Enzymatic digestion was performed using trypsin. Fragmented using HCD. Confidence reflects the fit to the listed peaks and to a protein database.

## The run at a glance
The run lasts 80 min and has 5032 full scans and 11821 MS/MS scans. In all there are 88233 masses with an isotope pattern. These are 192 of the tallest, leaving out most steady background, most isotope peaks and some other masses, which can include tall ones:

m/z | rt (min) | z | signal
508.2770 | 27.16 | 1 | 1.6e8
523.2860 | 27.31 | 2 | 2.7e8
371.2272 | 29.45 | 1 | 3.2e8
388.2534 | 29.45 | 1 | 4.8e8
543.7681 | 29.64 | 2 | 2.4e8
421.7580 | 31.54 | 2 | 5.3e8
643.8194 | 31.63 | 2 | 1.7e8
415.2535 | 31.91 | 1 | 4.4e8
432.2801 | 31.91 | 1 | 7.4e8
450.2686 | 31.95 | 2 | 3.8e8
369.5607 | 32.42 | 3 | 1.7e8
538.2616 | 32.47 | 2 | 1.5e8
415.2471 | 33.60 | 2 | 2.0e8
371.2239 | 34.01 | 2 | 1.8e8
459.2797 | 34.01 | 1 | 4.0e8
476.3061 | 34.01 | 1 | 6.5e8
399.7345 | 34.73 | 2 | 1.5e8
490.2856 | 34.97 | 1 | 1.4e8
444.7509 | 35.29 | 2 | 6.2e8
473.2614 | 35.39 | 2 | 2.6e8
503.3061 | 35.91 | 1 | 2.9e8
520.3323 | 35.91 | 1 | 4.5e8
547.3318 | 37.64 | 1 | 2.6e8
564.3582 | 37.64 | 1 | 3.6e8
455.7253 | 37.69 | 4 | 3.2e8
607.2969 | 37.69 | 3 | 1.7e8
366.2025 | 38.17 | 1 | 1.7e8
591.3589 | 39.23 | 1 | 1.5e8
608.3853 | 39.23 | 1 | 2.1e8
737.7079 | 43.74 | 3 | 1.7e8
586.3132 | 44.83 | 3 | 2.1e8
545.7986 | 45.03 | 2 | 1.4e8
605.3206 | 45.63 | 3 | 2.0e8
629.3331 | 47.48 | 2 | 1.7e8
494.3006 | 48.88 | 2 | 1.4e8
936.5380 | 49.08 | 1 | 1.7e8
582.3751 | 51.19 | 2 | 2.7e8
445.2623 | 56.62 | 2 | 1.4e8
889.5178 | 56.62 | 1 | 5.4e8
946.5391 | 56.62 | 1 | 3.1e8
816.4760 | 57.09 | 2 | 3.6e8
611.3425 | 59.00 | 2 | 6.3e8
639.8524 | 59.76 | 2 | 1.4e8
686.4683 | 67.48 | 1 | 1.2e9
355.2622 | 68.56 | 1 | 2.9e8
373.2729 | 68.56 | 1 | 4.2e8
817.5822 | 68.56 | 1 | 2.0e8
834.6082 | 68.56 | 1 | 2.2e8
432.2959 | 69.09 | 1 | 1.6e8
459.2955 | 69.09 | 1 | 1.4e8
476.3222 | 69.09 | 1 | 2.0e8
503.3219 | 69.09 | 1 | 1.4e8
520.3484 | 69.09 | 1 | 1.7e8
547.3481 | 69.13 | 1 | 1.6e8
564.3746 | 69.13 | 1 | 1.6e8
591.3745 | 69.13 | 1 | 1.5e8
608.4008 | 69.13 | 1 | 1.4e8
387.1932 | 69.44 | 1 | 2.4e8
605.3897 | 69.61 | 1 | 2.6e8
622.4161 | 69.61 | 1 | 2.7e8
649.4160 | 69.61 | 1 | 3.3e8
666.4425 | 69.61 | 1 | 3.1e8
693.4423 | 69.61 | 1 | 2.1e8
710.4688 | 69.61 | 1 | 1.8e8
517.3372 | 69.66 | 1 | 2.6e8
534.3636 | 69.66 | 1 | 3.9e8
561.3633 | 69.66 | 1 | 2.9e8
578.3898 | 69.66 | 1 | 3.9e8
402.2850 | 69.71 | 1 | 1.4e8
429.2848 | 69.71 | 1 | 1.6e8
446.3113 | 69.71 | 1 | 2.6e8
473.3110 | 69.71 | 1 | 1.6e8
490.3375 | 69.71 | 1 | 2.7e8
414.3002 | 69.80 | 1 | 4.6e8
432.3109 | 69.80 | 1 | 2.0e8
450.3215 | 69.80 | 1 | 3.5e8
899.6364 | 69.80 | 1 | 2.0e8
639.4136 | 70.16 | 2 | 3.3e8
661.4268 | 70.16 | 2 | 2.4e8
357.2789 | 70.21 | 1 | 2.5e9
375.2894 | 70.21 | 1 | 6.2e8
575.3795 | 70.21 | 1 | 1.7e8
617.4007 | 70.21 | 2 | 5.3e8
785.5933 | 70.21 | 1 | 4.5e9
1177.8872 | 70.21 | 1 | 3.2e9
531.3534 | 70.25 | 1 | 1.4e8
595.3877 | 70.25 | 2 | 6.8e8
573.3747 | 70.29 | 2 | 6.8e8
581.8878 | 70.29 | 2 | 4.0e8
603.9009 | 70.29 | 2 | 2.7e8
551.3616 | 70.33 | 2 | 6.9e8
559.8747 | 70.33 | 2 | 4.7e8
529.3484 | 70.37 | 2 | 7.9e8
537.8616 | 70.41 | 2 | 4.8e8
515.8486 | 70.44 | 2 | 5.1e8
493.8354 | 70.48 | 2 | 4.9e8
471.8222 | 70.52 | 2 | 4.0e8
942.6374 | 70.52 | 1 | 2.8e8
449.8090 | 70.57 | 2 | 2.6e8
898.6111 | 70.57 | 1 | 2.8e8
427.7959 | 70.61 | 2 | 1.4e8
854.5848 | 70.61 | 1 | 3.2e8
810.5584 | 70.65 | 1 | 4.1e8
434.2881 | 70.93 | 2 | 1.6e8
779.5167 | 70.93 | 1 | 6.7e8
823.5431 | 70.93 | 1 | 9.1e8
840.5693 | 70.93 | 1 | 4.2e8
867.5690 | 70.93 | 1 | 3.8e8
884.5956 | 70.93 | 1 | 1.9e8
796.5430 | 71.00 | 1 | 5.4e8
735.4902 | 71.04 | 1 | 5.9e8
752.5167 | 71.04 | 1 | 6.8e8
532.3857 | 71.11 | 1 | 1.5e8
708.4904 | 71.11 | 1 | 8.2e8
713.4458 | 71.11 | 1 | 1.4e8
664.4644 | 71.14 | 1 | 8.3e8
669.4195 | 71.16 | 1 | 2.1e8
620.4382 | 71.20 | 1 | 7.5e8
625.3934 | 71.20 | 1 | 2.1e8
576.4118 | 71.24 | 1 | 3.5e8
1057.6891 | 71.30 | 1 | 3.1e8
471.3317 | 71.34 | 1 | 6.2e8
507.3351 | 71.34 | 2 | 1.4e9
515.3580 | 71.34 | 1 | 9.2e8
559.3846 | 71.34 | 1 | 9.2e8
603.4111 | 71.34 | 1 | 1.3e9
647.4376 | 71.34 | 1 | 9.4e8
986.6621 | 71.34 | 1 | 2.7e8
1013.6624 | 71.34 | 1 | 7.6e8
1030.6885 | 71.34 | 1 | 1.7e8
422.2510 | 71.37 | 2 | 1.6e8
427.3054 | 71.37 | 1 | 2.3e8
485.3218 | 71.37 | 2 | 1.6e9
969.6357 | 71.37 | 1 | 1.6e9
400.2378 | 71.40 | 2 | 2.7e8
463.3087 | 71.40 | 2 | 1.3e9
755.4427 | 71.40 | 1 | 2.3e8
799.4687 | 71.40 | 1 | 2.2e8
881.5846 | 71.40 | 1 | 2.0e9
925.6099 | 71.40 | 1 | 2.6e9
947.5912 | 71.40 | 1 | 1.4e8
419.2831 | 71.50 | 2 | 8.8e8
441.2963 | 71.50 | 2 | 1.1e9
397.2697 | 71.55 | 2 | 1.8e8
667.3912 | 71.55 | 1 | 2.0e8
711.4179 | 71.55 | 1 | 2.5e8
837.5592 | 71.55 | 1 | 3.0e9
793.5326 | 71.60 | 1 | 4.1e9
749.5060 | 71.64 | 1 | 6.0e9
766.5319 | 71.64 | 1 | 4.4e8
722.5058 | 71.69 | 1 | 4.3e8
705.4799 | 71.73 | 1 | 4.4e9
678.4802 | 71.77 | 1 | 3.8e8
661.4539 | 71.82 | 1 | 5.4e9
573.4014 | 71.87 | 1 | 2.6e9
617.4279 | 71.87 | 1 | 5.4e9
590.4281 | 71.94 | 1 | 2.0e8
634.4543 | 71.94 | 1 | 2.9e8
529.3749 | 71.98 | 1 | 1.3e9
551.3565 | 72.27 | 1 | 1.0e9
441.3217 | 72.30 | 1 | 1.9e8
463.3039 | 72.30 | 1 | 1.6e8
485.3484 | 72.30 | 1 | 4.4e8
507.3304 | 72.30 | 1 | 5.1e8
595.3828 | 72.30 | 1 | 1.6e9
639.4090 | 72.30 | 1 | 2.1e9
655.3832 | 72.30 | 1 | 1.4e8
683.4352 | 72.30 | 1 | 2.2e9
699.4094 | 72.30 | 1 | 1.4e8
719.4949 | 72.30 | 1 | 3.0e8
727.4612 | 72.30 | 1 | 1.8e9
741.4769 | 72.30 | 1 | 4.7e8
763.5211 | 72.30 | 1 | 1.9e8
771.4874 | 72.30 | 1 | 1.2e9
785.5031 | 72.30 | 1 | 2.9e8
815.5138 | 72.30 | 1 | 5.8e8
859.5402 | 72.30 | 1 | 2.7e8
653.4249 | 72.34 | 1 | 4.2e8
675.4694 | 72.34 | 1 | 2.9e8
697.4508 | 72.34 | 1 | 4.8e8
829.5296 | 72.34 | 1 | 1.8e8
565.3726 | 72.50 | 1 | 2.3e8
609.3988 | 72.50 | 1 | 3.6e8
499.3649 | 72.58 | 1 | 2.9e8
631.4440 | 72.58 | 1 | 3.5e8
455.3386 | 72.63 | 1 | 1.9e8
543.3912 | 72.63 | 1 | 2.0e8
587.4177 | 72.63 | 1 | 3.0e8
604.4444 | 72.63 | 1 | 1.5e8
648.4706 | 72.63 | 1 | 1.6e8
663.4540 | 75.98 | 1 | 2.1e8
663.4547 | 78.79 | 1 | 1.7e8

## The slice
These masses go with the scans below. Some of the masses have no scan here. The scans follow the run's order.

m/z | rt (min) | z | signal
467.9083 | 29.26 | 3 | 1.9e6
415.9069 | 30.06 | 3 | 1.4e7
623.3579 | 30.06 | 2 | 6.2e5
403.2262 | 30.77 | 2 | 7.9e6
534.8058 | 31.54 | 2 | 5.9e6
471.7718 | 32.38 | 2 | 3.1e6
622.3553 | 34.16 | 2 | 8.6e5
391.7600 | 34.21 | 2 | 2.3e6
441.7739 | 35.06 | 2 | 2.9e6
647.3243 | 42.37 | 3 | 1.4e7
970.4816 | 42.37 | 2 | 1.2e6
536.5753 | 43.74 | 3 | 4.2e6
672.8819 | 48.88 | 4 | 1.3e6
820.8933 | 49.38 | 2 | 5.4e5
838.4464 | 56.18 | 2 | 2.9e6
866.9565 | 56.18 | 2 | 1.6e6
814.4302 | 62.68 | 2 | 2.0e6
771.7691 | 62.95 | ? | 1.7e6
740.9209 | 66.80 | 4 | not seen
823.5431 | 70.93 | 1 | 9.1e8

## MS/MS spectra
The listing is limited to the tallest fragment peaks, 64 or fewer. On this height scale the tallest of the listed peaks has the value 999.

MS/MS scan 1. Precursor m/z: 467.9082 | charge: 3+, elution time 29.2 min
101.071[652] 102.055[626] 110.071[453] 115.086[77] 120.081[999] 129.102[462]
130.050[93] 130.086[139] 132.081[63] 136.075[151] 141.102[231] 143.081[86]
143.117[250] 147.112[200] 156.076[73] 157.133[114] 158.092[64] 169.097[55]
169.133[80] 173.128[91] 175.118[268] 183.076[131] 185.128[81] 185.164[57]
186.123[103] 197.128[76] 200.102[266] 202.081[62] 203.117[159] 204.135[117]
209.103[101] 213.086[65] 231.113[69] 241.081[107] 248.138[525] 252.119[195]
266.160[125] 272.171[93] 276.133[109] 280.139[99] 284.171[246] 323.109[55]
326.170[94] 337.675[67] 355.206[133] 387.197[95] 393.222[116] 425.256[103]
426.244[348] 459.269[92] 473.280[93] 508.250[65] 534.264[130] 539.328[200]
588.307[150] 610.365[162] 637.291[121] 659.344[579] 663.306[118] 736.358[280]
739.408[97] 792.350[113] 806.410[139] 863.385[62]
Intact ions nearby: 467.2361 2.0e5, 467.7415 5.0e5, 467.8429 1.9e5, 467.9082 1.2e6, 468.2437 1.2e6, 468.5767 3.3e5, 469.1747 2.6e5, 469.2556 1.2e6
Top candidate: [+57.0215]-KSNFEEALAAHK
Posterior probability: 0.65
Lower-ranked matches: K[+57.0215]SNFEEALAAHK, probability 0.20
Same sequence; the site is what is uncertain.
Peak identities, taking the likeliest candidate: 147.112: y1 +K, 284.171: y2 +H, 355.206: y3 +A, 426.244: y4 +A, 539.328: y5 +L, 610.365: y6 +A, 739.408: y7 +E, 186.123: b1 +[+57.0215]-K, 387.197: b3 +SN, 534.264: b4 +F, 663.306: b5 +E, 792.350: b6 +E, 863.385: b7 +A, 129.102: y1-H2O, 130.086: y1-NH3, 266.160: y2-H2O, 280.139: internal AAH, 393.222: internal LAAH, 102.055: E immonium, 110.071: H immonium, 120.081: F immonium

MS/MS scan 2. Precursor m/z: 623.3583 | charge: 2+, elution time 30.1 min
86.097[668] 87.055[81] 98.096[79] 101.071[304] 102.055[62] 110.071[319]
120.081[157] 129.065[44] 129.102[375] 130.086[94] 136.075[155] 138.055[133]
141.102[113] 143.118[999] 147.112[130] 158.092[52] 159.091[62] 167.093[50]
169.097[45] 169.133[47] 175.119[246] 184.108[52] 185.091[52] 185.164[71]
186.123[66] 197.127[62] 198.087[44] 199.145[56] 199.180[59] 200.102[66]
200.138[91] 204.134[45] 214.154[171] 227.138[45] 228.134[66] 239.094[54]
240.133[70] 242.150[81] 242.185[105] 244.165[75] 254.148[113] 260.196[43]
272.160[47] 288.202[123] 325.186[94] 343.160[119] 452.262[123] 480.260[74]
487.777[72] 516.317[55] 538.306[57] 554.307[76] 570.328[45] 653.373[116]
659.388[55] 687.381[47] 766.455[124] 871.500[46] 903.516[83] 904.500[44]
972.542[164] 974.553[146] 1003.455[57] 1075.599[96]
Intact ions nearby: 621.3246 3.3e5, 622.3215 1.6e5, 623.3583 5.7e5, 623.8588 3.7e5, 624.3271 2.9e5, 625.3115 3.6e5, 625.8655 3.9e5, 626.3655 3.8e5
Top candidate: [+57.0215]-ITAHLVHELR
Posterior probability: 0.85
Peak identities: 175.119: y1 +R, 288.202: y2 +L, 554.307: y4 +HE, 653.373: y5 +V, 766.455: y6 +L, 903.516: y7 +H, 452.262: y7(2+), 974.553: y8 +A, 487.777: y8(2+), 1075.599: y9 +T, 538.306: y9(2+), 272.160: b2 +[+57.0215]-IT, 480.260: b4 +AH, 158.092: y1-NH3, 254.148: b2-H2O, 325.186: b3-H2O, 143.118: a1, 244.165: a2, 86.097: L/I immonium, 102.055: E immonium, 110.071: H immonium

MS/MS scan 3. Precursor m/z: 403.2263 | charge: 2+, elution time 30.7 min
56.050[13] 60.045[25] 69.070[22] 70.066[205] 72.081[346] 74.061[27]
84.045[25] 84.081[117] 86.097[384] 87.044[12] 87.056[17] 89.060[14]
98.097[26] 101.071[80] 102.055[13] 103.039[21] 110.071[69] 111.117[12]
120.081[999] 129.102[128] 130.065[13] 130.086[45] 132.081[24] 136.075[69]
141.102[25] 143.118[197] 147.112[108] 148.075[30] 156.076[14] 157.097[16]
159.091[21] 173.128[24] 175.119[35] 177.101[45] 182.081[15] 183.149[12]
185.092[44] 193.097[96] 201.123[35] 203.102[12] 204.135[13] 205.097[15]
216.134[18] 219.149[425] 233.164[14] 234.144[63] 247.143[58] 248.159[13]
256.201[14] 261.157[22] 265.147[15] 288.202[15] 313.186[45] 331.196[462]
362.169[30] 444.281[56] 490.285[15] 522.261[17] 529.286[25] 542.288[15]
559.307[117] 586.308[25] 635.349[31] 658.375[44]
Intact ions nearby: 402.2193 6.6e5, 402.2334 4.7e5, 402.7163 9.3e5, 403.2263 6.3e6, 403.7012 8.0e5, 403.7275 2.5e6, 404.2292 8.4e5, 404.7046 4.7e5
Top candidate: FVDIPSK
Posterior probability: 0.99
Peak identities: 147.112: y1 +K, 234.144: y2 +S, 331.196: y3 +P, 444.281: y4 +I, 559.307: y5 +D, 658.375: y6 +V, 247.143: b2 +FV, 362.169: b3 +D, 129.102: y1-H2O, 130.086: y1-NH3, 216.134: y2-H2O, 313.186: y3-H2O, 219.149: a2, 157.097: internal PS-CO, 185.092: internal PS, 60.045: S immonium, 70.066: P immonium, 72.081: V immonium, 84.081: K-NH3 immonium, 86.097: L/I immonium, 120.081: F immonium

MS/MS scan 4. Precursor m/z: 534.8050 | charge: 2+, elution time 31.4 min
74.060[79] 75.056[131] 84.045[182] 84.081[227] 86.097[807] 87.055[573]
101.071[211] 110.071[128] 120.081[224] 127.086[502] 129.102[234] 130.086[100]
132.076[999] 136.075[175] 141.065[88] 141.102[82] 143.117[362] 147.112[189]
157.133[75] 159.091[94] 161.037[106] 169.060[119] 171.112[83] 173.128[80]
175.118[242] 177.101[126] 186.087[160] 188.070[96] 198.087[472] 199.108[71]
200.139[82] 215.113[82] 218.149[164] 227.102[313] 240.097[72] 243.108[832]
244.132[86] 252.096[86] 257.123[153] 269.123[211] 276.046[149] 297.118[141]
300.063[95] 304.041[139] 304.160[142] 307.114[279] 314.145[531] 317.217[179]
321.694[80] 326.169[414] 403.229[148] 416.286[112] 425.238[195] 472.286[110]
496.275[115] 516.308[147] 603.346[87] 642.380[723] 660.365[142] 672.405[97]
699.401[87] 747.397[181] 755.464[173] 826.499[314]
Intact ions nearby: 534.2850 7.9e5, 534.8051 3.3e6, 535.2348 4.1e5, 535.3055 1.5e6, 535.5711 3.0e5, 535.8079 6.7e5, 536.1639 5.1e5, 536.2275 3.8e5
Top candidate: [+57.0215]-GQALPEVVAK
Posterior probability: 0.70
Peak identities: 147.112: y1 +K, 218.149: y2 +A, 317.217: y3 +V, 416.286: y4 +V, 642.380: y6 +PE, 321.694: y6(2+), 755.464: y7 +L, 826.499: y8 +A, 243.108: b2 +[+57.0215]-GQ, 314.145: b3 +A, 129.102: y1-H2O, 130.086: y1-NH3, 200.139: y2-H2O, 297.118: b3-NH3, 87.055: a1, 215.113: a2, 326.169: internal PEV, 425.238: internal PEVV, 496.275: internal PEVVA, 84.045: E-H2O immonium, 84.081: K-NH3 immonium, 86.097: L/I immonium, 101.071: Q immonium

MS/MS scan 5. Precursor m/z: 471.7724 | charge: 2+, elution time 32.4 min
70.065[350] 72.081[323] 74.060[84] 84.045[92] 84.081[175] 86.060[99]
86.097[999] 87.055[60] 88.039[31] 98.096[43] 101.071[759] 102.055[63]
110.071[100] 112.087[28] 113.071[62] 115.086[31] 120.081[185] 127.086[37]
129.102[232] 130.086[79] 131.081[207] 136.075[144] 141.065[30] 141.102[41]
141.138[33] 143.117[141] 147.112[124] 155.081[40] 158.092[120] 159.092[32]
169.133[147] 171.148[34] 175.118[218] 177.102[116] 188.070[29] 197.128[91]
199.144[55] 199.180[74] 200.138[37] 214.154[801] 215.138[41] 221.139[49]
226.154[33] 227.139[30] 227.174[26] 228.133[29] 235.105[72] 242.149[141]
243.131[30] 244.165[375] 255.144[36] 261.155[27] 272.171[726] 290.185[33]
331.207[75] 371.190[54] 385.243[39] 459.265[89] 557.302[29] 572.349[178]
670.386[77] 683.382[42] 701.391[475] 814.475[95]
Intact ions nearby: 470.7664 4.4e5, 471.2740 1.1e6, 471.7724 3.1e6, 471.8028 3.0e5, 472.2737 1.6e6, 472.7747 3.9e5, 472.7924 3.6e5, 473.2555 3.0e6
Top candidate: [+57.0215]-ALELQGVR
Posterior probability: 0.85
Peak identities: 175.118: y1 +R, 331.207: y3 +GV, 459.265: y4 +Q, 572.349: y5 +L, 701.391: y6 +E, 814.475: y7 +L, 242.149: b2 +[+57.0215]-AL, 371.190: b3 +E, 158.092: y1-NH3, 683.382: y6-H2O, 101.071: a1, 214.154: a2, 215.138: internal LE-CO, 243.131: internal LE, 72.081: V immonium, 84.045: E-H2O immonium, 86.097: L/I immonium, 102.055: E immonium, 112.087: R-NH3 immonium

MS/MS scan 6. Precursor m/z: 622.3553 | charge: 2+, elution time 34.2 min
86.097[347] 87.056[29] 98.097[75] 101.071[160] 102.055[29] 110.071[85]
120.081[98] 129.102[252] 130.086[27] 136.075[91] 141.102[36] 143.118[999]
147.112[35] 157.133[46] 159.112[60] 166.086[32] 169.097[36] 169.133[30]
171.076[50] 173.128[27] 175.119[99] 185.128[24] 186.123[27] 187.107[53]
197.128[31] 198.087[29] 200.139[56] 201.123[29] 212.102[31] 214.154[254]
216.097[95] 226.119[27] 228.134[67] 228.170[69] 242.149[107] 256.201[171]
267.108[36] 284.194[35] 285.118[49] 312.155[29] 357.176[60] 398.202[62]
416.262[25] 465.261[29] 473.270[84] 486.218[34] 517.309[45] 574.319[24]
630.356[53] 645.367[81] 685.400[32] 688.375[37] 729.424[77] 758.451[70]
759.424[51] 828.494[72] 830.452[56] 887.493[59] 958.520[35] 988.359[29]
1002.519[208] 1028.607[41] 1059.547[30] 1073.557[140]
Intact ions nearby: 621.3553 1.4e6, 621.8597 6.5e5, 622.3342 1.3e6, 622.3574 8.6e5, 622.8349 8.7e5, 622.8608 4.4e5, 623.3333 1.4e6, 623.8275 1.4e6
Top candidate: [+57.0215]-ASSIVVSGTPIR
Posterior probability: 0.40
Peak identities: 175.119: y1 +R, 630.356: y6, 729.424: y7 +V, 828.494: y8 +V, 1028.607: y10 +SI, 216.097: b2 +[+57.0215]-AS, 198.087: b2-H2O, 285.118: b3-H2O, 398.202: b4-H2O, 101.071: a1, 86.097: L/I immonium

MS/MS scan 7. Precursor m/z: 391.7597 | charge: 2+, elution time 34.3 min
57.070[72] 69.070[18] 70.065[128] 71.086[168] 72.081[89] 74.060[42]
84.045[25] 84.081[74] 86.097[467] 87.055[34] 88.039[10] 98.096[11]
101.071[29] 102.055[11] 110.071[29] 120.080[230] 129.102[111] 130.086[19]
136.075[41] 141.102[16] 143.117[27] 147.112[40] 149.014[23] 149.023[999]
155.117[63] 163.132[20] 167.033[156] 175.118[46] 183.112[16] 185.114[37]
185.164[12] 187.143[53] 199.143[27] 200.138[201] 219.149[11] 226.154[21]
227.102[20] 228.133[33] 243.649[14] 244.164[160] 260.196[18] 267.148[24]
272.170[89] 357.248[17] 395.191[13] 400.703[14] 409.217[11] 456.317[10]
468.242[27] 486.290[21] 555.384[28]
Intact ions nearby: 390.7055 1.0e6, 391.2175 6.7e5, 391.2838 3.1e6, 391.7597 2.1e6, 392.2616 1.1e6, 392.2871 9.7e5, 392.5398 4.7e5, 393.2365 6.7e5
Top candidate: NLVVIPK
Posterior probability: 0.60
Lower-ranked matches: [+57.0215]-GIVVIPK, probability 0.25
Another sequence also explains some of the peaks.
Peak identities, taking the likeliest candidate: 147.112: y1 +K, 244.164: y2 +P, 357.248: y3 +I, 456.317: y4 +V, 555.384: y5 +V, 228.133: b2 +NL, 129.102: y1-H2O, 130.086: y1-NH3, 226.154: y2-H2O, 87.055: a1, 200.138: a2, 70.065: P immonium, 72.081: V immonium, 84.081: K-NH3 immonium, 86.097: L/I immonium

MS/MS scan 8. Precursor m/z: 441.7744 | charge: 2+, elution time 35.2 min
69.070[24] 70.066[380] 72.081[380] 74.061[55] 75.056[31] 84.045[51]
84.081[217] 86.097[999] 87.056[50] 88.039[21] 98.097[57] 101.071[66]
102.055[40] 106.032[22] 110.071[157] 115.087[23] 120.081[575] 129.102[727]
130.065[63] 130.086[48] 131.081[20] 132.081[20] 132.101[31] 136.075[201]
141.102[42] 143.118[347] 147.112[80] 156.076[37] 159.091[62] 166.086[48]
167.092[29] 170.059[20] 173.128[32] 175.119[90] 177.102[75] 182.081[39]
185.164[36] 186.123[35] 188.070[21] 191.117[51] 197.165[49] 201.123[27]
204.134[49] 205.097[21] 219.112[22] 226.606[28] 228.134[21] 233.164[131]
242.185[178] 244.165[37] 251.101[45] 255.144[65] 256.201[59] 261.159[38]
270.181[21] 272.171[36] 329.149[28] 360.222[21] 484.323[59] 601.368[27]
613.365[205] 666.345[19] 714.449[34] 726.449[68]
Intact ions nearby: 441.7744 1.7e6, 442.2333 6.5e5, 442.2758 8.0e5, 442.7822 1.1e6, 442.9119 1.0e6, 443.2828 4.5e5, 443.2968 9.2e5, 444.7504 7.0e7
Top candidate: [+57.0215]-VIEVLPR
Posterior probability: 0.65
Peak identities: 175.119: y1 +R, 272.171: y2 +P, 484.323: y4 +VL, 613.365: y5 +E, 726.449: y6 +I, 270.181: b2 +[+57.0215]-VI, 255.144: y2-NH3, 129.102: a1, 242.185: a2, 70.066: P immonium, 72.081: V immonium, 84.045: E-H2O immonium, 86.097: L/I immonium, 102.055: E immonium

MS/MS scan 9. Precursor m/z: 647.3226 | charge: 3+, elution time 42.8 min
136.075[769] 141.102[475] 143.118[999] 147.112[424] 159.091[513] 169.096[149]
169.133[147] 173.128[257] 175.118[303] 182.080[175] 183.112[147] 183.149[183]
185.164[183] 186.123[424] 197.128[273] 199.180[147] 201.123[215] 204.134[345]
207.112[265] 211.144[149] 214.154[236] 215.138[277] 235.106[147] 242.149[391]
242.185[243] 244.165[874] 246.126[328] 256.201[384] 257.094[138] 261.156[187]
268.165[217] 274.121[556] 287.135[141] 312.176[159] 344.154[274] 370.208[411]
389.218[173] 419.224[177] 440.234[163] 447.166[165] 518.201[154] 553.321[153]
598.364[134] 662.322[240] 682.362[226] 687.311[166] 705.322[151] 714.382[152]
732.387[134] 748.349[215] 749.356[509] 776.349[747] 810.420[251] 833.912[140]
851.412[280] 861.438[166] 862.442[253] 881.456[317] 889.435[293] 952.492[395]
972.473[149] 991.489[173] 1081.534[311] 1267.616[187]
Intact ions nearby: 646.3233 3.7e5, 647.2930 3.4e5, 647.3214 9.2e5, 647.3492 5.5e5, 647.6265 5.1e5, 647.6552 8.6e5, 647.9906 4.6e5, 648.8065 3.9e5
Top candidate: LC[+57.0215]LTGQWEAAQELQHR
Posterior probability: 0.99
Peak identities: 175.118: y1 +R, 312.176: y2 +H, 440.234: y3 +Q, 553.321: y4 +L, 682.362: y5 +E, 810.420: y6 +Q, 881.456: y7 +A, 952.492: y8 +A, 1081.534: y9 +E, 1267.616: y10 +W, 833.912: y14(2+), 274.121: b2 +LC[+57.0215], 246.126: a2, 287.135: internal TGQ, 159.091: W immonium

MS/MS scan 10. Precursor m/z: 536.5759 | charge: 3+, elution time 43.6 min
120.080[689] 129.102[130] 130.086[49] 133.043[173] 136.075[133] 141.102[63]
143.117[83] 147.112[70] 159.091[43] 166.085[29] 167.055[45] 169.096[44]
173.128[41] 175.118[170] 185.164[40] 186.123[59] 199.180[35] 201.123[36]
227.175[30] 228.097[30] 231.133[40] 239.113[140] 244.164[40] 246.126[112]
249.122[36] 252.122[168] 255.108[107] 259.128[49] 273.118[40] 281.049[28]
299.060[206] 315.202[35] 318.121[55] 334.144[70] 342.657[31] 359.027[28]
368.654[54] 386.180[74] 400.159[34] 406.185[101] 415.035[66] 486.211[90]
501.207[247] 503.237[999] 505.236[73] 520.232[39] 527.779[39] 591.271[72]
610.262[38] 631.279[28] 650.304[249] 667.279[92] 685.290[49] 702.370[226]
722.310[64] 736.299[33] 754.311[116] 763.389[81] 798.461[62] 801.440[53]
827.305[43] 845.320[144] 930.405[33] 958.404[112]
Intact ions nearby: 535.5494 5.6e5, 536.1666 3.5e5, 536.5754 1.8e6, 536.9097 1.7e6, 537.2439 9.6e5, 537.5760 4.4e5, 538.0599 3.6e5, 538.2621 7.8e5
Top candidate: THFDPSC[+57.0215]LFPAC[+57.0215]R
Posterior probability: 0.99
Peak identities: 175.118: y1 +R, 406.185: y3 +AC[+57.0215], 503.237: y4 +P, 252.122: y4(2+), 650.304: y5 +F, 763.389: y6 +L, 239.113: b2 +TH, 386.180: b3 +F, 501.207: b4 +D, 685.290: b6 +PS, 845.320: b7 +C[+57.0215], 958.404: b8 +L, 318.121: y2-NH3, 486.211: y4-NH3, 667.279: b6-H2O, 334.144: b6-H2O(2+), 827.305: b7-H2O, 930.405: a8, 141.102: internal PA-CO, 169.096: internal PA, 400.159: internal HFD, 120.080: F immonium, 133.043: C(cam) immonium

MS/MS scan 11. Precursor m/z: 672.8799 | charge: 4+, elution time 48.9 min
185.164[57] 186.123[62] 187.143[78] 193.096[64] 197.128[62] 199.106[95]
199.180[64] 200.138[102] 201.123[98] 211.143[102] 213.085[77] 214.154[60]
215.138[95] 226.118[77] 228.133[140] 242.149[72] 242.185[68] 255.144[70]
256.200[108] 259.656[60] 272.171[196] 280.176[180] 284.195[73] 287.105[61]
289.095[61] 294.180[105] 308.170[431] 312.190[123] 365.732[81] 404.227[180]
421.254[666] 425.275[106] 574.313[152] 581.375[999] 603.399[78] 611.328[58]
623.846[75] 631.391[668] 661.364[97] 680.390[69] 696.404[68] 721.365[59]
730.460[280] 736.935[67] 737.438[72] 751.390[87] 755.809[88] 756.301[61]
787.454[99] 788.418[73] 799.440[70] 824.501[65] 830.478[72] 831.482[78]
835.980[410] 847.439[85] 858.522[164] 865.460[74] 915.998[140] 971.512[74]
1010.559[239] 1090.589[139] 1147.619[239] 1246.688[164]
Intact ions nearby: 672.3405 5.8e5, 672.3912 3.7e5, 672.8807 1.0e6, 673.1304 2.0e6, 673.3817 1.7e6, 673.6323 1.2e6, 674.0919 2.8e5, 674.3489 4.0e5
Top candidate: [+57.0215]-HLLPLVQC[+57.0215]PTLIVHGEKDPLVPR
Posterior probability: 0.45
Lower-ranked matches: H[+57.0215]LLPLVQC[+57.0215]PTLIVHGEKDPLVPR, probability 0.25
Same sequence; the site is what is uncertain.
Peak identities, taking the likeliest candidate: 272.171: y2 +PR, 186.123: y3(2+) +V, 581.375: y5 +PL, 696.404: y6 +D, 824.501: y7 +K, 1010.559: y9 +GE, 1147.619: y10 +H, 574.313: y10(2+), 1246.688: y11 +V, 623.846: y11(2+), 680.390: y12(2+) +I, 736.935: y13(2+) +L, 787.454: y14(2+) +T, 835.980: y15(2+) +P, 915.998: y16(2+) +C[+57.0215], 308.170: b2 +[+57.0215]-HL, 421.254: b3 +L, 259.656: b4(2+) +P, 631.391: b5 +L, 730.460: b6 +V, 365.732: b6(2+), 858.522: b7 +Q, 255.144: y2-NH3, 971.512: y17-NH3(2+), 280.176: a2, 603.399: a5, 187.143: internal TL-CO, 197.128: internal VP, 199.106: internal PT, 200.138: internal VQ-CO, 211.143: internal LP, 213.085: internal DP, 215.138: internal TL, 228.133: internal VQ, 289.095: internal QC[+57.0215], 294.180: internal PTL-H2O, 312.190: internal PTL, 425.275: internal PTLI, 737.438: y13(2+) iso1

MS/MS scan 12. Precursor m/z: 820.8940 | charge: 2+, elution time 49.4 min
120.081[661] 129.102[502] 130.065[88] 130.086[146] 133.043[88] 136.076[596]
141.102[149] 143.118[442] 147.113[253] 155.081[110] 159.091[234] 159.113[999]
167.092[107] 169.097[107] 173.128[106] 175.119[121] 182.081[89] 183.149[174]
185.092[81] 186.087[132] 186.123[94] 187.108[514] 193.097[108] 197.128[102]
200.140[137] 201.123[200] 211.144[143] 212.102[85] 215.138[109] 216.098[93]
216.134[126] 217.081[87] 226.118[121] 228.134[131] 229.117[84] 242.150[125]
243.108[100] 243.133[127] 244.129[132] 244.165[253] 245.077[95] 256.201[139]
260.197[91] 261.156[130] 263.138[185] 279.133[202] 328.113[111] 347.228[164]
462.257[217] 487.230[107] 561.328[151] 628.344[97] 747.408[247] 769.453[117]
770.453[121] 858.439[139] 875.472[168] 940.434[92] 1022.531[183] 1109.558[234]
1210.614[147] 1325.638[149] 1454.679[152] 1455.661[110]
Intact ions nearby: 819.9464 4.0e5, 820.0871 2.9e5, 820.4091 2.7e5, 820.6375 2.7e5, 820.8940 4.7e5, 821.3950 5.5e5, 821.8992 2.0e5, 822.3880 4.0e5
Top candidate: SVEDTSFQWVDSLK
Posterior probability: 0.99
Peak identities: 147.113: y1 +K, 260.197: y2 +L, 347.228: y3 +S, 462.257: y4 +D, 561.328: y5 +V, 747.408: y6 +W, 875.472: y7 +Q, 1022.531: y8 +F, 1109.558: y9 +S, 1210.614: y10 +T, 1325.638: y11 +D, 1454.679: y12 +E, 187.108: b2 +SV, 129.102: y1-H2O, 130.086: y1-NH3, 858.439: y7-NH3, 169.097: b2-H2O, 159.113: a2, 173.128: internal SL-CO, 201.123: internal SL, 217.081: internal DT, 229.117: internal VE, 245.077: internal ED, 120.081: F immonium, 159.091: W immonium

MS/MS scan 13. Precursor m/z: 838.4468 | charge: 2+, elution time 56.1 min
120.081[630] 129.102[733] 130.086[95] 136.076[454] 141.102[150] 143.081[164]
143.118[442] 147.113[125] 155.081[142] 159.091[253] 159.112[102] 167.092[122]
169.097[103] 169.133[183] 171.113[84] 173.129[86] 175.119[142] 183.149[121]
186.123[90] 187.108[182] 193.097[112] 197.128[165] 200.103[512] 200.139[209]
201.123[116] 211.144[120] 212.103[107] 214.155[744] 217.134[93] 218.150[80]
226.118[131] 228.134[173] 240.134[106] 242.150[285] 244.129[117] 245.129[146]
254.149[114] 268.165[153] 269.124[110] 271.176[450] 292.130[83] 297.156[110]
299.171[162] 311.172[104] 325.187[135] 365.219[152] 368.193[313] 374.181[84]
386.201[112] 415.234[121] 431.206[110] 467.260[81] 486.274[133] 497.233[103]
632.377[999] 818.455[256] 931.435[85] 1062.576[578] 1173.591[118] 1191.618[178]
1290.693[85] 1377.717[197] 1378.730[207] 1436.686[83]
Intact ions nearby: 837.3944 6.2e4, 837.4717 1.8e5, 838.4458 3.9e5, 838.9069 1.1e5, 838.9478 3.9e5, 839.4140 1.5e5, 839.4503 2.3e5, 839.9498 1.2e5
Top candidate: AAGVSVEPFWPGLFAK
Posterior probability: 0.99
Peak identities: 147.113: y1 +K, 218.150: y2 +A, 365.219: y3 +F, 632.377: y6 +PGL, 818.455: y7 +W, 1062.576: y9 +PF, 1191.618: y10 +E, 1290.693: y11 +V, 1377.717: y12 +S, 143.081: b2 +AA, 200.103: b3 +G, 299.171: b4 +V, 386.201: b5 +S, 129.102: y1-H2O, 130.086: y1-NH3, 200.139: y2-H2O, 201.123: y2-NH3, 368.193: b5-H2O, 467.260: b6-H2O, 271.176: a4, 226.118: internal GVS-H2O, 228.134: internal AGV, 244.129: internal GVS, 268.165: internal PGL, 415.234: internal PGLF, 431.206: internal PFW, 486.274: internal PGLFA, 120.081: F immonium, 159.091: W immonium, 1378.730: y12 iso1

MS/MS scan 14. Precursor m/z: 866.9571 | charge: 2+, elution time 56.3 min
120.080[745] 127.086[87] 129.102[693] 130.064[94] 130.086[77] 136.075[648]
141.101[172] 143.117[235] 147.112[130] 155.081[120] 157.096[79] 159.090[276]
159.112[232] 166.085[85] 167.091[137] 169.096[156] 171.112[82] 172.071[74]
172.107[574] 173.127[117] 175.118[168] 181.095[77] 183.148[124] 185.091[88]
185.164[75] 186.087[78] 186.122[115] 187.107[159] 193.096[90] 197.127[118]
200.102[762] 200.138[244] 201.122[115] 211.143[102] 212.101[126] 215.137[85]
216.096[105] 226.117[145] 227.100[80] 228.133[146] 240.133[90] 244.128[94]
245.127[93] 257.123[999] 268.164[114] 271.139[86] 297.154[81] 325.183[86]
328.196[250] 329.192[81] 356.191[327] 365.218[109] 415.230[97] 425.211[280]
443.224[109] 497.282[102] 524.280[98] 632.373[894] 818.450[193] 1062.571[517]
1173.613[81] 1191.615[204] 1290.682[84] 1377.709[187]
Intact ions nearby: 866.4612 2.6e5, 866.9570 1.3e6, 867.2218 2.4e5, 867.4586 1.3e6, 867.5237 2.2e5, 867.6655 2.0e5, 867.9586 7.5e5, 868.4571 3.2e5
Relative to scan 13, this peptide measures about 57.02 Da heavier. Shared peaks include that scan's y1, y3, y6, y7, y9, y10, y11 and y12. Moved by the same mass: scan 13's b2 to 200.102, b3 to 257.123, b4 to 356.191, b5 to 443.224.
Top candidate: [+57.0215]-AAGVSVEPFWPGLFAK
Posterior probability: 0.70
Peak identities: 147.112: y1 +K, 365.218: y3 +FA, 632.373: y6 +PGL, 818.450: y7 +W, 1062.571: y9 +PF, 1191.615: y10 +E, 1290.682: y11 +V, 1377.709: y12 +S, 200.102: b2 +[+57.0215]-AA, 257.123: b3 +G, 356.191: b4 +V, 443.224: b5 +S, 129.102: y1-H2O, 130.086: y1-NH3, 200.138: y2-H2O, 201.122: y2-NH3, 425.211: b5-H2O, 524.280: b6-H2O, 172.107: a2, 328.196: a4, 415.230: a5, 127.086: internal PG-CO, 143.117: internal GL-CO, 155.081: internal PG, 157.096: internal GV, 159.112: internal VS-CO, 169.096: internal VS-H2O, 171.112: internal GL, 187.107: internal VS, 226.117: internal GVS-H2O, 227.100: internal EP, 228.133: internal AGV, 244.128: internal GVS, 245.127: internal PF, 268.164: internal PGL, 120.080: F immonium, 159.090: W immonium

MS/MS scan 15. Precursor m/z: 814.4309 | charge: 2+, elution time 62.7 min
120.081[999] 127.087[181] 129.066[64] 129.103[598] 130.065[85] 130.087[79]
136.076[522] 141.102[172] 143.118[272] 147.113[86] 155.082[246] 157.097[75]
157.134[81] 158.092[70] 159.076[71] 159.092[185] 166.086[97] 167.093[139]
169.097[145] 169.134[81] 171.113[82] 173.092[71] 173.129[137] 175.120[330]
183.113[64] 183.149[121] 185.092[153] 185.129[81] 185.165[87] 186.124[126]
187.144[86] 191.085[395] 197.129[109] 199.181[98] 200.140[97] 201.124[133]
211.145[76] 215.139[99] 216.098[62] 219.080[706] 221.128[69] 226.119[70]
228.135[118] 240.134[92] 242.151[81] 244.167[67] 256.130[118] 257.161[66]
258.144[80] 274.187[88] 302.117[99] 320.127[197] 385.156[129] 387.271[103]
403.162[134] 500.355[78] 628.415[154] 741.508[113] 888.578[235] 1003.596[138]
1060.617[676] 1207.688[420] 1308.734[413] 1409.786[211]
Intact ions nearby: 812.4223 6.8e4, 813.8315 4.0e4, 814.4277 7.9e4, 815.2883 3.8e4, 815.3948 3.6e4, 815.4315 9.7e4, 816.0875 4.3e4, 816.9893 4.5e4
Top candidate: M[+15.9949]ATTFGDFIQLLVR
Posterior probability: 0.99
Peak identities: 175.120: y1 +R, 274.187: y2 +V, 387.271: y3 +L, 500.355: y4 +L, 628.415: y5 +Q, 741.508: y6 +I, 888.578: y7 +F, 1003.596: y8 +D, 1060.617: y9 +G, 1207.688: y10 +F, 1308.734: y11 +T, 1409.786: y12 +T, 219.080: b2 +M[+15.9949]A, 320.127: b3 +T, 158.092: y1-NH3, 257.161: y2-NH3, 155.082: b2-CH4SO, 256.130: b3-CH4SO, 302.117: b3-H2O, 403.162: b4-H2O, 191.085: a2, 173.092: internal AT, 242.151: internal IQ, 120.081: F immonium

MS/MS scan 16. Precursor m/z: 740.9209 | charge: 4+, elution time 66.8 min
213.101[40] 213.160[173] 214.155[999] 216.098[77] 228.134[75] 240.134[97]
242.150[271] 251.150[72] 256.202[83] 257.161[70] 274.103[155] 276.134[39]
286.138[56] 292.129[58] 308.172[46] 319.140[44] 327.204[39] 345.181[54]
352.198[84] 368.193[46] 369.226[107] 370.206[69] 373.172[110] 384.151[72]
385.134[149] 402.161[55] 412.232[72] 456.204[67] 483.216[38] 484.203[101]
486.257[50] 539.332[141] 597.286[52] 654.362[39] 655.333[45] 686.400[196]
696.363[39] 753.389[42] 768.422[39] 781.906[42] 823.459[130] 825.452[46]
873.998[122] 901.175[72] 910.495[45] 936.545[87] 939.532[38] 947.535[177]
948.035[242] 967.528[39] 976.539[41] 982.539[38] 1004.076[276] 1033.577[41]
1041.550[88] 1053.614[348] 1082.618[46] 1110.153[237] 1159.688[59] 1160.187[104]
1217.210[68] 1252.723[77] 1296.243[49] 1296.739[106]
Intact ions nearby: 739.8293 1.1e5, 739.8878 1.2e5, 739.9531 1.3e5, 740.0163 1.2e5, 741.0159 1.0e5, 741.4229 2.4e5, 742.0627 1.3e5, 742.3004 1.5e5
Top candidate: [+57.0215]-ALQSADVIVLFGARLNWILHFGLPPR
Posterior probability: 0.55
Peak identities: 369.226: y3 +PPR, 539.332: y5 +GL, 686.400: y6 +F, 823.459: y7 +H, 412.232: y7(2+), 936.545: y8 +L, 873.998: y15(2+), 947.535: y16(2+) +F, 1004.076: y17(2+) +L, 1053.614: y18(2+) +V, 1110.153: y19(2+) +I, 1159.688: y20(2+) +V, 1217.210: y21(2+) +D, 1252.723: y22(2+) +A, 1296.243: y23(2+) +S, 242.150: b2 +[+57.0215]-AL, 370.206: b3 +Q, 1296.739: b23(2+), 352.198: b3-H2O, 214.155: a2, 213.160: internal VI, 216.098: internal QS, 228.134: internal LN, 251.150: internal LH, 274.103: internal SAD, 276.134: internal FGA, 286.138: internal ADV, 373.172: internal SADV, 402.161: internal QSAD, 948.035: y16(2+) iso1, 1160.187: y20(2+) iso1

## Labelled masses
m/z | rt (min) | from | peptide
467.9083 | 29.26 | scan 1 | [+57.0215]-KSNFEEALAAHK (site uncertain)
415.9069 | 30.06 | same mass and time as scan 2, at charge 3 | [+57.0215]-ITAHLVHELR
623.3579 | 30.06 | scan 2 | [+57.0215]-ITAHLVHELR
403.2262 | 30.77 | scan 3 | FVDIPSK
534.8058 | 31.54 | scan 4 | [+57.0215]-GQALPEVVAK (uncertain)
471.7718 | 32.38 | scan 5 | [+57.0215]-ALELQGVR
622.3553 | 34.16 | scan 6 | [+57.0215]-ASSIVVSGTPIR (only a guess)
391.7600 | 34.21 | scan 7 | NLVVIPK (uncertain)
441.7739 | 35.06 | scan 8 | [+57.0215]-VIEVLPR (uncertain)
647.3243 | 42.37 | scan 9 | LC[+57.0215]LTGQWEAAQELQHR
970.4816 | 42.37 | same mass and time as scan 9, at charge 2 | LC[+57.0215]LTGQWEAAQELQHR
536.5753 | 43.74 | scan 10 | THFDPSC[+57.0215]LFPAC[+57.0215]R
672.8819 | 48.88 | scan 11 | [+57.0215]-HLLPLVQC[+57.0215]PTLIVHGEKDPLVPR (only a guess)
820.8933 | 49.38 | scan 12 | SVEDTSFQWVDSLK
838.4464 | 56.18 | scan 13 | AAGVSVEPFWPGLFAK
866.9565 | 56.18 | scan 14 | [+57.0215]-AAGVSVEPFWPGLFAK (uncertain)
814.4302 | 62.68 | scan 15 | M[+15.9949]ATTFGDFIQLLVR
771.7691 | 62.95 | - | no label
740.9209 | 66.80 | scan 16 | [+57.0215]-ALQSADVIVLFGARLNWILHFGLPPR (uncertain)
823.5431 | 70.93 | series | probably a PEG-type polymer or detergent, one of a series with steps of C2H4O